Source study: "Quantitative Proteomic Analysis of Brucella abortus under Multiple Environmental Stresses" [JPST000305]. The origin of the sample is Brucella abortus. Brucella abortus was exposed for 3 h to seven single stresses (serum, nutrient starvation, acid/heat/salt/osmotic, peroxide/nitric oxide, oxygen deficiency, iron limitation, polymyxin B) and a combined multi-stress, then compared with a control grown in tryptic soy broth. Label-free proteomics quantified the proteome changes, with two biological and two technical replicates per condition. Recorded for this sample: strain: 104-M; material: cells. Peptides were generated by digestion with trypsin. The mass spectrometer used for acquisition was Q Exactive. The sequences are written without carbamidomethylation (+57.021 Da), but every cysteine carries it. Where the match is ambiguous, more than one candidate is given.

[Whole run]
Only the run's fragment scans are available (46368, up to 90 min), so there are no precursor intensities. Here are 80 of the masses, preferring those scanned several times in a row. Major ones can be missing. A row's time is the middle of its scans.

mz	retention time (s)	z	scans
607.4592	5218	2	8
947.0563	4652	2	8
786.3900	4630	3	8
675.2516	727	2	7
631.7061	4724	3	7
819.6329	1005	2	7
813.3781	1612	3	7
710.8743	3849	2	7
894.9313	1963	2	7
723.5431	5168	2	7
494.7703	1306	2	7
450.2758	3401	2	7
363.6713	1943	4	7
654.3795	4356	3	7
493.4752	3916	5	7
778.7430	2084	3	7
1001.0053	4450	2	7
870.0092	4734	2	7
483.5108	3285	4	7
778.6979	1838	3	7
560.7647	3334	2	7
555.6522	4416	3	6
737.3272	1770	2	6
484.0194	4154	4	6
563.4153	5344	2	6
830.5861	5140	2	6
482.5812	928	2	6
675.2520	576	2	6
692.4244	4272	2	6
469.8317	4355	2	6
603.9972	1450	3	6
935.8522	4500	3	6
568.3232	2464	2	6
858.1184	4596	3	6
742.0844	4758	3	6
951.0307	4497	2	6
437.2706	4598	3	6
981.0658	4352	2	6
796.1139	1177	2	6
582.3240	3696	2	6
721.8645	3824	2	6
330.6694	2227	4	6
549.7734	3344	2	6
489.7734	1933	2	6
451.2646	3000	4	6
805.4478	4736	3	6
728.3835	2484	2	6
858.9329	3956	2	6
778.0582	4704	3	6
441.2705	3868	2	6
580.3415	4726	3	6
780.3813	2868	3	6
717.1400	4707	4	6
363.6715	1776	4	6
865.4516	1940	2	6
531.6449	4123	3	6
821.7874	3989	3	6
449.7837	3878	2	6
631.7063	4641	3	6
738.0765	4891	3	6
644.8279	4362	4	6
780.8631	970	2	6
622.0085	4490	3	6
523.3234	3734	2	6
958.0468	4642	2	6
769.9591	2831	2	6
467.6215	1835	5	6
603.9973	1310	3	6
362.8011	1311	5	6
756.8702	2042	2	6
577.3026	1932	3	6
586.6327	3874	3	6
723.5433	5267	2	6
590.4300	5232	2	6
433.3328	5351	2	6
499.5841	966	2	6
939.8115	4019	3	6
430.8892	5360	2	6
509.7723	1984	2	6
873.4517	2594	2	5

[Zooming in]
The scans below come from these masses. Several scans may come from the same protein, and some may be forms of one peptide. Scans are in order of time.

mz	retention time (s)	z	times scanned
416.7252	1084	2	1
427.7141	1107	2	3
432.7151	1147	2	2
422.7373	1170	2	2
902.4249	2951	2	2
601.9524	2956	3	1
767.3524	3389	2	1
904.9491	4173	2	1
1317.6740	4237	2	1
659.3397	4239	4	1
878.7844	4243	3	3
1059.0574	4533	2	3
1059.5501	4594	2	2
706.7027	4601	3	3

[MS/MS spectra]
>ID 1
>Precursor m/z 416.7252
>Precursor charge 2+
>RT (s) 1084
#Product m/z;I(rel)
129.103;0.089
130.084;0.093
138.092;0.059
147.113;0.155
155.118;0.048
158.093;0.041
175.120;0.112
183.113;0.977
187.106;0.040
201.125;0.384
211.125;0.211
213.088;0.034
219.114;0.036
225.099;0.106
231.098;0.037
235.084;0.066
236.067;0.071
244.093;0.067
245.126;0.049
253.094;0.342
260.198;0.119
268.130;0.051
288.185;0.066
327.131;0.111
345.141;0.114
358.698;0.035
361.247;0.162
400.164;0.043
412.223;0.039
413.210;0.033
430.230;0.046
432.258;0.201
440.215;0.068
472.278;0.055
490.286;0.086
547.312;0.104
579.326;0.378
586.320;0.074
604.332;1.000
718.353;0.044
Potential peptides:
* EVGGETLK (prob. 0.99)
Protein: Alkyl hydroperoxide reductase C (ahpC, Q578J3)
Peaks accounted for: 129.103 [y1-H2O+] | 147.113 [y1+] | 201.125 [a2+] | 244.093 [GGE internal] | 260.198 [y2+] | 268.130 [b3-H2O+] | 345.141 [GGET internal] | 361.247 [y3+] | 472.278 [y4-H2O+] | 490.286 [y4+] | 547.312 [y5+] | 586.320 [y6-H2O+] | 604.332 [y6+]

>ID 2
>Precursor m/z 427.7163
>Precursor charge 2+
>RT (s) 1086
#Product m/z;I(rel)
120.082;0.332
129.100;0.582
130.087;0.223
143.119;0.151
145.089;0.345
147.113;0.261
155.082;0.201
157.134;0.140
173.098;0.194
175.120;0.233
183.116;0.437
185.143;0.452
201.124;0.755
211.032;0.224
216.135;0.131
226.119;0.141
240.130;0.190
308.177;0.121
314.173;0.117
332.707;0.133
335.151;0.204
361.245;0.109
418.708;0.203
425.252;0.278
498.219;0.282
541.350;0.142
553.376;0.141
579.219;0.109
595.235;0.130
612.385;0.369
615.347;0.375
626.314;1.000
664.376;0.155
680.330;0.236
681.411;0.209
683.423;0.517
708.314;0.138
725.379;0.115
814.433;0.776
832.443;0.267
Relative to scan 1, the neutral mass is about 21.98 Da heavier. Shared peaks include that scan's y1+ and y3+. Shifted by that mass: that scan's y6+ to 626.314.
Potential peptides:
* EVGGETLK plus a sodium ion in place of a proton (+21.982 Da), site not determined (prob. 0.90)
Protein: Alkyl hydroperoxide reductase C (ahpC, Q578J3)
Peaks accounted for: 130.087 [y1-NH3+] | 147.113 [y1+] | 201.124 [a2+] | 361.245 [y3+] | 418.708 [p-H2O++] | 595.235 [b6+] | 626.314 [y6+] | 708.314 [b7+] | 725.379 [y7+]

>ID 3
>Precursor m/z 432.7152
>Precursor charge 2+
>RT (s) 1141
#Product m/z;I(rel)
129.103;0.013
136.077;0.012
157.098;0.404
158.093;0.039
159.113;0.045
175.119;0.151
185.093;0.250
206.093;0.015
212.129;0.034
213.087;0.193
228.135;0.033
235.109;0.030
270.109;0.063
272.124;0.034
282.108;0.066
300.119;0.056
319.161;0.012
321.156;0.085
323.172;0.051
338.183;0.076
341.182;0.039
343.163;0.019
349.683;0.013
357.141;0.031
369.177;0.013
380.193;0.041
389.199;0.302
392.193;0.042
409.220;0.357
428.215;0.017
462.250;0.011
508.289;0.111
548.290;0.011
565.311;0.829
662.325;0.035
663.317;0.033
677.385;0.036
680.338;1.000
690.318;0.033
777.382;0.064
Potential peptides:
* SPDGVAYR (prob. 0.99)
Protein: Alkyl hydroperoxide reductase C (ahpC, Q578J3)
Peaks accounted for: 136.077 [imm. Y] | 157.098 [a2+] | 158.093 [y1-NH3+] | 175.119 [y1+] | 185.093 [b2+] | 213.087 [PD internal] | 228.135 [GVA internal] | 235.109 [AY internal] | 270.109 [PDG internal] | 272.124 [a3+] | 282.108 [b3-H2O+] | 300.119 [b3+] | 321.156 [y2-NH3+] | 338.183 [y2+] | 343.163 [DGVA internal] | 357.141 [b4+] | 369.177 [PDGV internal] | 380.193 [y7-H2O++] | 389.199 [y7++] | 392.193 [y3-NH3+] | 409.220 [y3+] | 508.289 [y4+] | 565.311 [y5+] | 662.325 [y6-H2O+] | 663.317 [y6-NH3+] | 680.338 [y6+]

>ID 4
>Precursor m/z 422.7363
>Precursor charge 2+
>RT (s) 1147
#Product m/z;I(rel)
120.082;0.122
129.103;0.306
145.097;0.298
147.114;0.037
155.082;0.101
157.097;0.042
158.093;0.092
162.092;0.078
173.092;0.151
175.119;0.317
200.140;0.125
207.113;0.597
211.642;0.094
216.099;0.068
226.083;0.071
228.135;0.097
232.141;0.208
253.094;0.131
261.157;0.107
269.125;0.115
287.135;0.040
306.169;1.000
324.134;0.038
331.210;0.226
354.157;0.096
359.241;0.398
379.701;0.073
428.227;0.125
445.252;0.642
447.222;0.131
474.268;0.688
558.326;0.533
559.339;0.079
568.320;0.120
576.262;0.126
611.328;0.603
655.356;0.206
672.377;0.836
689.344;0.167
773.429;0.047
Potential peptides:
* ATNLNVGR (prob. 0.99)
Protein: Alkyl hydroperoxide reductase C (ahpC, Q578J3)
Peaks accounted for: 129.103 [VG-CO internal] | 145.097 [a2+] | 155.082 [b2-H2O+] | 157.097 [VG internal] | 158.093 [y1-NH3+] | 173.092 [b2+] | 175.119 [y1+] | 200.140 [NL-CO internal] | 216.099 [TN internal] | 228.135 [NL internal] | 232.141 [y2+] | 269.125 [b3-H2O+] | 287.135 [b3+] | 331.210 [y3+] | 428.227 [y4-NH3+] | 445.252 [y4+] | 655.356 [y6-NH3+] | 672.377 [y6+] | 773.429 [y7+]

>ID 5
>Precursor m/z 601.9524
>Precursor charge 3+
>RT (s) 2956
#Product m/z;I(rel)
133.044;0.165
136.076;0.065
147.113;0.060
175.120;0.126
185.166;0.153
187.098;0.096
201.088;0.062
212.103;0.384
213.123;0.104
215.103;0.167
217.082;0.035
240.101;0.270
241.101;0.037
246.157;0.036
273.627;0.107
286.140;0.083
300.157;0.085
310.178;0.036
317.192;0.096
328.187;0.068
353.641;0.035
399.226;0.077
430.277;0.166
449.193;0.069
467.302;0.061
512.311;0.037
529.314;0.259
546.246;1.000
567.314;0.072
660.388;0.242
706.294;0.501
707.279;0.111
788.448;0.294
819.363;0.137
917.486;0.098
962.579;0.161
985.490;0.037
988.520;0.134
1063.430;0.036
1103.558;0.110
Potential peptides:
* VLDALQTDELCPCNR (prob. 0.98)
Protein: Alkyl hydroperoxide reductase C (ahpC, Q578J3)
Peaks accounted for: 133.044 [imm. C(cam)] | 175.120 [y1+] | 185.166 [a2+] | 273.627 [y4++] | 300.157 [LDA internal] | 310.178 [b3-H2O+] | 328.187 [b3+] | 353.641 [y5++] | 399.226 [b4+] | 449.193 [y3+] | 512.311 [b5+] | 546.246 [y4+] | 819.363 [y6+] | 985.490 [b9+] | 1063.430 [y8+]
Another precursor seems to contribute: VDAEQMVLAAR (2+, m/z 601.82): 215.103 [b2+] | 246.157 [y2+] | 286.140 [b3+] | 317.192 [y3+] | 430.277 [y4+] | 660.388 [y6+] | 788.448 [y7+] | 917.486 [y8+] | 1103.558 [y10+]

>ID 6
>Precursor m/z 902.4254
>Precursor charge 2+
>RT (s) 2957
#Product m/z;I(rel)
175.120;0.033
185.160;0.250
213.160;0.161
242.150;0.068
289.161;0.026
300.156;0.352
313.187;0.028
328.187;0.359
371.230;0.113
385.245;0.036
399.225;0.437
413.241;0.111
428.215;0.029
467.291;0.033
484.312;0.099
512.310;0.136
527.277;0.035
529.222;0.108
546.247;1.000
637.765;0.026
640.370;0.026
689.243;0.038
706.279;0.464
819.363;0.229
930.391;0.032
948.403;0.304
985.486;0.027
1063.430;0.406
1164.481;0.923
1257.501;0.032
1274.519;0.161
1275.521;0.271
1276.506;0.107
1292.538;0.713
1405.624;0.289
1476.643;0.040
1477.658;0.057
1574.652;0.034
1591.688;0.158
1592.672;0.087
The same neutral mass as scan 5, in a different charge state and at about the same time. Recurring here: scan 5's b3+, b4+, b5+, b9+, y1+, y4+, y6+ and y8+.
Potential peptides:
* VLDALQTDELCPCNR (prob. 0.99)
Protein: Alkyl hydroperoxide reductase C (ahpC, Q578J3)
Peaks accounted for: 175.120 [y1+] | 213.160 [b2+] | 242.150 [LQ internal] | 289.161 [y2+] | 300.156 [LDA internal] | 313.187 [ALQ internal] | 328.187 [b3+] | 371.230 [a4+] | 399.225 [b4+] | 413.241 [LDAL internal] | 428.215 [DALQ internal] | 484.312 [a5+] | 512.310 [b5+] | 529.222 [y4-NH3+] | 546.247 [y4+] | 637.765 [y10-H2O++] | 640.370 [b6+] | 706.279 [y5+] | 819.363 [y6+] | 930.391 [y7-H2O+] | 948.403 [y7+] | 985.486 [b9+] | 1063.430 [y8+] | 1164.481 [y9+] | 1274.519 [y10-H2O+] | 1275.521 [y10-NH3+] | 1292.538 [y10+] | 1405.624 [y11+] | 1574.652 [y13-NH3+] | 1591.688 [y13+]

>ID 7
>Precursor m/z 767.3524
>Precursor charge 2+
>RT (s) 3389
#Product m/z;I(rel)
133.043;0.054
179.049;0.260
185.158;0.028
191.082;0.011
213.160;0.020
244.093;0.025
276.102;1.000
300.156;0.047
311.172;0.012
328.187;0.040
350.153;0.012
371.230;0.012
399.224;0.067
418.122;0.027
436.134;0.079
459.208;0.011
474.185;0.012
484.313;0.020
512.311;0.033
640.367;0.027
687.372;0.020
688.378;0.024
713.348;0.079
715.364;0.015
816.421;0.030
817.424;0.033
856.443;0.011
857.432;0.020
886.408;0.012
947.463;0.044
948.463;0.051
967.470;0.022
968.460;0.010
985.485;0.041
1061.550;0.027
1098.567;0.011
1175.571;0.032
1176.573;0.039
Relative to scan 5, the neutral mass is about 270.15 Da lighter. The peaks in common include that scan's b3+, b4+, b5+ and b9+. Shifted by that mass: scan 5's y3+ to 179.049 (y1+ here), y4+ to 276.102 (y2+ here).
Potential peptides:
* VLDALQTDELCPC (prob. 0.99)
Protein: Alkyl hydroperoxide reductase C (ahpC, Q578J3)
Peaks accounted for: 133.043 [imm. C(cam)] | 179.049 [y1+] | 213.160 [b2+] | 276.102 [y2+] | 300.156 [LDA internal] | 328.187 [b3+] | 371.230 [a4+] | 399.224 [b4+] | 418.122 [y3-H2O+] | 436.134 [y3+] | 459.208 [TDEL internal] | 474.185 [QTDE internal] | 484.313 [a5+] | 512.311 [b5+] | 640.367 [b6+] | 856.443 [b8+] | 967.470 [b9-H2O+] | 968.460 [b9-NH3+] | 985.485 [b9+] | 1098.567 [b10+]

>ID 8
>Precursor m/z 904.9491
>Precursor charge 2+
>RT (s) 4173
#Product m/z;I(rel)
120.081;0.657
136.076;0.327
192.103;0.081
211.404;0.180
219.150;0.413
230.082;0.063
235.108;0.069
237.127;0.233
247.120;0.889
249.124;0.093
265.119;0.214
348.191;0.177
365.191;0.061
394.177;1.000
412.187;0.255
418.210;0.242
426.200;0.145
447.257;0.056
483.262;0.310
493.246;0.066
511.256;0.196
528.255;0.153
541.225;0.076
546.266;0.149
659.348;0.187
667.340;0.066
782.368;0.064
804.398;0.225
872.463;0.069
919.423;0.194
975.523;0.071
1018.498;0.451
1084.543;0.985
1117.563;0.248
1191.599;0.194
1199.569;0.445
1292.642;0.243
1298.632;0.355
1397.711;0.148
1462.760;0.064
Potential peptides:
* YTFVVDPDNVIQHVY (prob. 0.99)
Protein: Alkyl hydroperoxide reductase C (ahpC, Q578J3)
Peaks accounted for: 120.081 [imm. F] | 136.076 [imm. Y] | 237.127 [a2+] | 249.124 [TF internal] | 265.119 [b2+] | 348.191 [TFV internal] | 365.191 [QHV internal] | 394.177 [b3-H2O+] | 412.187 [b3+] | 418.210 [y3+] | 426.200 [PDNV internal] | 483.262 [a4+] | 493.246 [b4-H2O+] | 511.256 [b4+] | 528.255 [y4-H2O+] | 546.266 [y4+] | 659.348 [y5+] | 667.340 [PDNVIQ internal] | 804.398 [b7-H2O+] | 872.463 [y7+] | 919.423 [b8-H2O+] | 1084.543 [y9+] | 1199.569 [y10+] | 1298.632 [y11+] | 1397.711 [y12+]

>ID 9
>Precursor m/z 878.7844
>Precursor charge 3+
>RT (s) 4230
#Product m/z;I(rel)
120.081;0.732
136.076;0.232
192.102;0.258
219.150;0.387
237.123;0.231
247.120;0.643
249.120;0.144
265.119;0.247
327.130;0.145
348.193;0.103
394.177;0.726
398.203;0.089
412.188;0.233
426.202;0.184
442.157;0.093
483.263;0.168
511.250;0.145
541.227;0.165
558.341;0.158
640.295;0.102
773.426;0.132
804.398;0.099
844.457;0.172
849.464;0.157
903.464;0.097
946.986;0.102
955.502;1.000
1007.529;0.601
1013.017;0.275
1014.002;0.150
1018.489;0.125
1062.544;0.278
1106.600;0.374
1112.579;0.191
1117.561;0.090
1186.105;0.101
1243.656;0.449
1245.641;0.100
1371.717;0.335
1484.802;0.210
Against scan 8, the neutral mass is about 825.45 Da heavier. Shared peaks include scan 8's b2+, b3+ and b4+. Shifted by that mass: that scan's y3+ to 1243.656 (y11+ here), y4+ to 1371.717 (y12+ here), y5+ to 1484.802 (y13+ here).
Potential peptides:
* YTFVVDPDNVIQHVYATNLNVGR (prob. 0.99)
Protein: Alkyl hydroperoxide reductase C (ahpC, Q578J3)
Peaks accounted for: 120.081 [imm. F] | 136.076 [imm. Y] | 237.123 [a2+] | 265.119 [b2+] | 327.130 [PDN internal] | 348.193 [TFV internal] | 394.177 [b3-H2O+] | 412.188 [b3+] | 426.202 [PDNV internal] | 442.157 [DPDN internal] | 483.263 [a4+] | 511.250 [b4+] | 558.341 [y5+] | 773.426 [y7+] | 804.398 [b7-H2O+] | 844.457 [y8+] | 849.464 [y15++] | 946.986 [y17-NH3++] | 955.502 [y17++] | 1007.529 [y9+] | 1013.017 [y18++] | 1062.544 [y19++] | 1106.600 [y10+] | 1243.656 [y11+] | 1371.717 [y12+] | 1484.802 [y13+]

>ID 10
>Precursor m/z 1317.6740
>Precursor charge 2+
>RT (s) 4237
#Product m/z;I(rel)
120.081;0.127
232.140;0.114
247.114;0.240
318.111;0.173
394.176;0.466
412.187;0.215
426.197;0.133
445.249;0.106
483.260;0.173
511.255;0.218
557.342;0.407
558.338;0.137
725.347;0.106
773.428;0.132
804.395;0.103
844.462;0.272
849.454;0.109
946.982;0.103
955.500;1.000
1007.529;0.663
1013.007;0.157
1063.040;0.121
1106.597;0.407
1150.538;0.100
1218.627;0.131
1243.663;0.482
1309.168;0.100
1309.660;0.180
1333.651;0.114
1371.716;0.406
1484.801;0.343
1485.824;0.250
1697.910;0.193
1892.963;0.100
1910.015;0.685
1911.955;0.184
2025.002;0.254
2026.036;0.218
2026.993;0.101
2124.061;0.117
The same neutral mass as scan 9, at another charge and at about the same time. Shared peaks include scan 9's y9+, y10+, y11+, y12+, y13+, y15++, y17++ and y18++.
Potential peptides:
* YTFVVDPDNVIQHVYATNLNVGR (prob. 0.99)
Protein: Alkyl hydroperoxide reductase C (ahpC, Q578J3)
Peaks accounted for: 120.081 [imm. F] | 232.140 [y2+] | 394.176 [b3-H2O+] | 412.187 [b3+] | 426.197 [PDNV internal] | 445.249 [y4+] | 483.260 [a4+] | 511.255 [b4+] | 558.338 [y5+] | 725.347 [b6+] | 773.428 [y7+] | 804.395 [b7-H2O+] | 844.462 [y8+] | 849.454 [y15++] | 946.982 [y17-NH3++] | 955.500 [y17++] | 1007.529 [y9+] | 1013.007 [y18++] | 1106.597 [y10+] | 1150.538 [b10+] | 1243.663 [y11+] | 1309.168 [p-NH3++] | 1309.660 [p-NH3++ isotope] | 1371.716 [y12+] | 1484.801 [y13+] | 1697.910 [y15+] | 1892.963 [y17-NH3+] | 1910.015 [y17+] | 2025.002 [y18+] | 2124.061 [y19+]

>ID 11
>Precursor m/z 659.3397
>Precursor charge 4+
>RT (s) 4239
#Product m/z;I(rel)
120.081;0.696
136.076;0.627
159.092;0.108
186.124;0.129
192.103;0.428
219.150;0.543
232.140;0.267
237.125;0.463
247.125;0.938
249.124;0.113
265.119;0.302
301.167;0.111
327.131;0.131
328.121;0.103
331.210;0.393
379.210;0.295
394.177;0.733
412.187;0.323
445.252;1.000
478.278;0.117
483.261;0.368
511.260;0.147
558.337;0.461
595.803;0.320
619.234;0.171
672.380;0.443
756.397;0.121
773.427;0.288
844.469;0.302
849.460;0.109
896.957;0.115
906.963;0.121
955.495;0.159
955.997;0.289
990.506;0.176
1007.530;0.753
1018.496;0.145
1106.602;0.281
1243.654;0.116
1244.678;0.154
The same neutral mass as scan 9, at another charge and at about the same time. Shared peaks include that scan's y5+, y7+, y8+, y9+, y10+, y11+, y15++ and y17++.
Potential peptides:
* YTFVVDPDNVIQHVYATNLNVGR (prob. 0.99)
Protein: Alkyl hydroperoxide reductase C (ahpC, Q578J3)
Peaks accounted for: 120.081 [imm. F] | 136.076 [imm. Y] | 232.140 [y2+] | 237.125 [a2+] | 249.124 [TF internal] | 265.119 [b2+] | 327.131 [PDN internal] | 331.210 [y3+] | 379.210 [IQH internal] | 394.177 [b3-H2O+] | 412.187 [b3+] | 445.252 [y4+] | 478.278 [VIQH internal] | 483.261 [a4+] | 511.260 [b4+] | 558.337 [y5+] | 672.380 [y6+] | 756.397 [y7-NH3+] | 773.427 [y7+] | 844.469 [y8+] | 849.460 [y15++] | 906.963 [y16++] | 955.495 [y17++] | 955.997 [y17++ isotope] | 990.506 [y9-NH3+] | 1007.530 [y9+] | 1106.602 [y10+] | 1243.654 [y11+]

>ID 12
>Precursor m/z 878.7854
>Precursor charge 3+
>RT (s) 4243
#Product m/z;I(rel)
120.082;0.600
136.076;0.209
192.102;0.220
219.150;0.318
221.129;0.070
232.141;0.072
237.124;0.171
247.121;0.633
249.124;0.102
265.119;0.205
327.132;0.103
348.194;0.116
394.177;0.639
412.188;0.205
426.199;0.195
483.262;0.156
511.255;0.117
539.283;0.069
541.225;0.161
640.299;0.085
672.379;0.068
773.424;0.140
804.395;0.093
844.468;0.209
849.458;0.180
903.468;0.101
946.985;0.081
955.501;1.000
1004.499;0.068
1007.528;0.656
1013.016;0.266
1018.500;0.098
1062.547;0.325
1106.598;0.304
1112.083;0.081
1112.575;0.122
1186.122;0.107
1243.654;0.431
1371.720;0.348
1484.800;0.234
Same neutral mass as scan 10, at another charge and at about the same time. Recurring here: that scan's y9+, y10+, y11+, y12+, y13+, y15++, y17++ and y18++.
Potential peptides:
* YTFVVDPDNVIQHVYATNLNVGR (prob. 0.99)
Protein: Alkyl hydroperoxide reductase C (ahpC, Q578J3)
Peaks accounted for: 120.082 [imm. F] | 136.076 [imm. Y] | 221.129 [TF-CO internal] | 232.141 [y2+] | 237.124 [a2+] | 249.124 [TF internal] | 265.119 [b2+] | 327.132 [PDN internal] | 348.194 [TFV internal] | 394.177 [b3-H2O+] | 412.188 [b3+] | 426.199 [PDNV internal] | 483.262 [a4+] | 511.255 [b4+] | 539.283 [PDNVI internal] | 672.379 [y6+] | 773.424 [y7+] | 804.395 [b7-H2O+] | 844.468 [y8+] | 849.458 [y15++] | 946.985 [y17-NH3++] | 955.501 [y17++] | 1004.499 [y18-NH3++] | 1007.528 [y9+] | 1013.016 [y18++] | 1062.547 [y19++] | 1106.598 [y10+] | 1112.083 [y20++] | 1112.575 [y20++ isotope] | 1243.654 [y11+] | 1371.720 [y12+] | 1484.800 [y13+]

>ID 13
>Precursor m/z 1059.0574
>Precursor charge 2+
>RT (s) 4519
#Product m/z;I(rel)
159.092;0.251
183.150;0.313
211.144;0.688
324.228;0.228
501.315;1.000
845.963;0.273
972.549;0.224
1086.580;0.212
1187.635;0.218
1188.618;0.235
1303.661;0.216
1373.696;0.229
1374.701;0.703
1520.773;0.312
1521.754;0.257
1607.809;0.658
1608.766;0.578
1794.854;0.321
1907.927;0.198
Potential peptides:
* LPIWSFADTNGSLVDGLGVR (prob. 0.90)
Protein: Alkyl hydroperoxide reductase C (ahpC, Q578J3)
Peaks accounted for: 159.092 [imm. W] | 183.150 [a2+] | 211.144 [b2+] | 324.228 [b3+] | 501.315 [y5+] | 972.549 [y10+] | 1086.580 [y11+] | 1187.635 [y12+] | 1373.696 [y14+] | 1520.773 [y15+] | 1607.809 [y16+]

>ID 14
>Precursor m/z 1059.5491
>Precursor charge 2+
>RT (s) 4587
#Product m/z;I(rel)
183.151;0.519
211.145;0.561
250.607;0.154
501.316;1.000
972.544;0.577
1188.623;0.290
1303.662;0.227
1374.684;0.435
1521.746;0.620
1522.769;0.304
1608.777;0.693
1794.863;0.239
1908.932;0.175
Against scan 13, the neutral mass is about 0.98 Da heavier. Recurring here: scan 13's b2+, y5+ and y10+. Shifted by that mass: that scan's y12+ to 1188.623, y14+ to 1374.684, y15+ to 1521.746, y16+ to 1608.777.
Potential peptides:
* LPIWSFADTN[Deamidated]GSLVDGLGVR (prob. 0.90)
Protein: Alkyl hydroperoxide reductase C (ahpC, Q578J3)
Peaks accounted for: 183.151 [a2+] | 211.145 [b2+] | 501.316 [y5+] | 972.544 [y10+] | 1188.623 [y12+] | 1303.662 [y13+] | 1374.684 [y14+] | 1521.746 [y15+] | 1608.777 [y16+] | 1794.863 [y17+]

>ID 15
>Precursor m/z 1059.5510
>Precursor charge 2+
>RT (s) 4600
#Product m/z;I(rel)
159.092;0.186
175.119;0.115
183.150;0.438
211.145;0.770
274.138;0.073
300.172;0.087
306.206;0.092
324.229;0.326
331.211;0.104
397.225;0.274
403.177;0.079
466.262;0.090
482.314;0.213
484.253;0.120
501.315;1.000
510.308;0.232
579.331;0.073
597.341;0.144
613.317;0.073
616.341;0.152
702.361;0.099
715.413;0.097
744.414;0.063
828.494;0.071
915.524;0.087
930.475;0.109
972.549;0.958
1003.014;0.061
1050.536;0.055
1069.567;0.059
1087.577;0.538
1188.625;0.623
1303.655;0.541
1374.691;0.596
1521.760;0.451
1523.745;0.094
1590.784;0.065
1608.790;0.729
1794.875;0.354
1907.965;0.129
The same precursor as scan 14 and at about the same time. Shared peaks include scan 14's y5+, y10+, y12+, y13+, y14+, y15+, y16+ and y17+.
Potential peptides:
* LPIWSFADTN[Deamidated]GSLVDGLGVR (prob. 0.99)
Protein: Alkyl hydroperoxide reductase C (ahpC, Q578J3)
Peaks accounted for: 159.092 [imm. W] | 175.119 [y1+] | 183.150 [a2+] | 211.145 [b2+] | 300.172 [IW internal] | 324.229 [b3+] | 331.211 [y3+] | 397.225 [PIW internal] | 482.314 [a4+] | 484.253 [PIWS internal] | 501.315 [y5+] | 510.308 [b4+] | 579.331 [b5-H2O+] | 597.341 [b5+] | 616.341 [y6+] | 702.361 [PIWSFA internal] | 715.413 [y7+] | 744.414 [b6+] | 828.494 [y8+] | 915.524 [y9+] | 930.475 [b8+] | 972.549 [y10+] | 1003.014 [y19++] | 1050.536 [p-H2O++] | 1069.567 [y11-H2O+] | 1087.577 [y11+] | 1188.625 [y12+] | 1303.655 [y13+] | 1374.691 [y14+] | 1521.760 [y15+] | 1590.784 [y16-H2O+] | 1608.790 [y16+] | 1794.875 [y17+] | 1907.965 [y18+]

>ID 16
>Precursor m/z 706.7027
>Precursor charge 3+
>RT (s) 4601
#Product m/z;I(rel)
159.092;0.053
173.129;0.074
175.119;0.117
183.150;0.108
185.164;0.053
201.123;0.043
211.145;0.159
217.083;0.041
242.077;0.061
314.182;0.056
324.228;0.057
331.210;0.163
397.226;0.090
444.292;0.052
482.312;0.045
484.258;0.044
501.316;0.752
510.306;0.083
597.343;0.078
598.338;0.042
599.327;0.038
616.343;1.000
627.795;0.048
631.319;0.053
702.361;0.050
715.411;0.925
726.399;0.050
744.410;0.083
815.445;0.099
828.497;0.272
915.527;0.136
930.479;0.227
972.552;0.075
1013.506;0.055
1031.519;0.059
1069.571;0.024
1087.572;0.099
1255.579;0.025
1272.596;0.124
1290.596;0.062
Same neutral mass as scan 15, in a different charge state and at about the same time. The peaks in common include scan 15's y3+, y5+, y6+, y7+, y8+, y9+, y10+ and y11+.
Potential peptides:
* LPIWSFADTN[Deamidated]GSLVDGLGVR (prob. 0.99)
Protein: Alkyl hydroperoxide reductase C (ahpC, Q578J3)
Peaks accounted for: 159.092 [imm. W] | 173.129 [SL-CO internal] | 175.119 [y1+] | 183.150 [a2+] | 201.123 [SL internal] | 211.145 [b2+] | 217.083 [DT internal] | 314.182 [y3-NH3+] | 324.228 [b3+] | 331.210 [y3+] | 397.226 [PIW internal] | 444.292 [y4+] | 482.312 [a4+] | 484.258 [PIWS internal] | 501.316 [y5+] | 510.306 [b4+] | 597.343 [b5+] | 598.338 [y6-H2O+] | 616.343 [y6+] | 702.361 [PIWSFA internal] | 715.411 [y7+] | 726.399 [b6-H2O+] | 744.410 [b6+] | 815.445 [b7+] | 828.497 [y8+] | 915.527 [y9+] | 930.479 [b8+] | 972.552 [y10+] | 1013.506 [b9-H2O+] | 1031.519 [b9+] | 1069.571 [y11-H2O+] | 1087.572 [y11+] | 1272.596 [b12-H2O+] | 1290.596 [b12+]

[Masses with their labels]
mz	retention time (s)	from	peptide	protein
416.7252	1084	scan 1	EVGGETLK	ahpC
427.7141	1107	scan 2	EVGGETLK + a sodium ion in place of a proton (+21.982 Da) (site open)	ahpC
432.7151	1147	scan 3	SPDGVAYR	ahpC
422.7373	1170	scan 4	ATNLNVGR	ahpC
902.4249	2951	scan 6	VLDALQTDELCPCNR	ahpC
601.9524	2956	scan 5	VLDALQTDELCPCNR	ahpC
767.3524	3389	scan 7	VLDALQTDELCPC	ahpC
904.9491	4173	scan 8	YTFVVDPDNVIQHVY	ahpC
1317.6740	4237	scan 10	YTFVVDPDNVIQHVYATNLNVGR	ahpC
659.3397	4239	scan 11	YTFVVDPDNVIQHVYATNLNVGR	ahpC
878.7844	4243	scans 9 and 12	YTFVVDPDNVIQHVYATNLNVGR	ahpC
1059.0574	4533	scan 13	LPIWSFADTNGSLVDGLGVR	ahpC
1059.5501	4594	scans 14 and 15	LPIWSFADTN[Deamidated]GSLVDGLGVR	ahpC
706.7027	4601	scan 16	LPIWSFADTN[Deamidated]GSLVDGLGVR	ahpC

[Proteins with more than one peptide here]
- Scans 1, 2, 3, 4, 5, 6, 7, 8, 9, 10, 11, 12, 13, 14, 15 and 16: 8 peptides of Alkyl hydroperoxide reductase C (ahpC, Q578J3). These scans cover residues 102-152 and 160-182 of its 184 residues.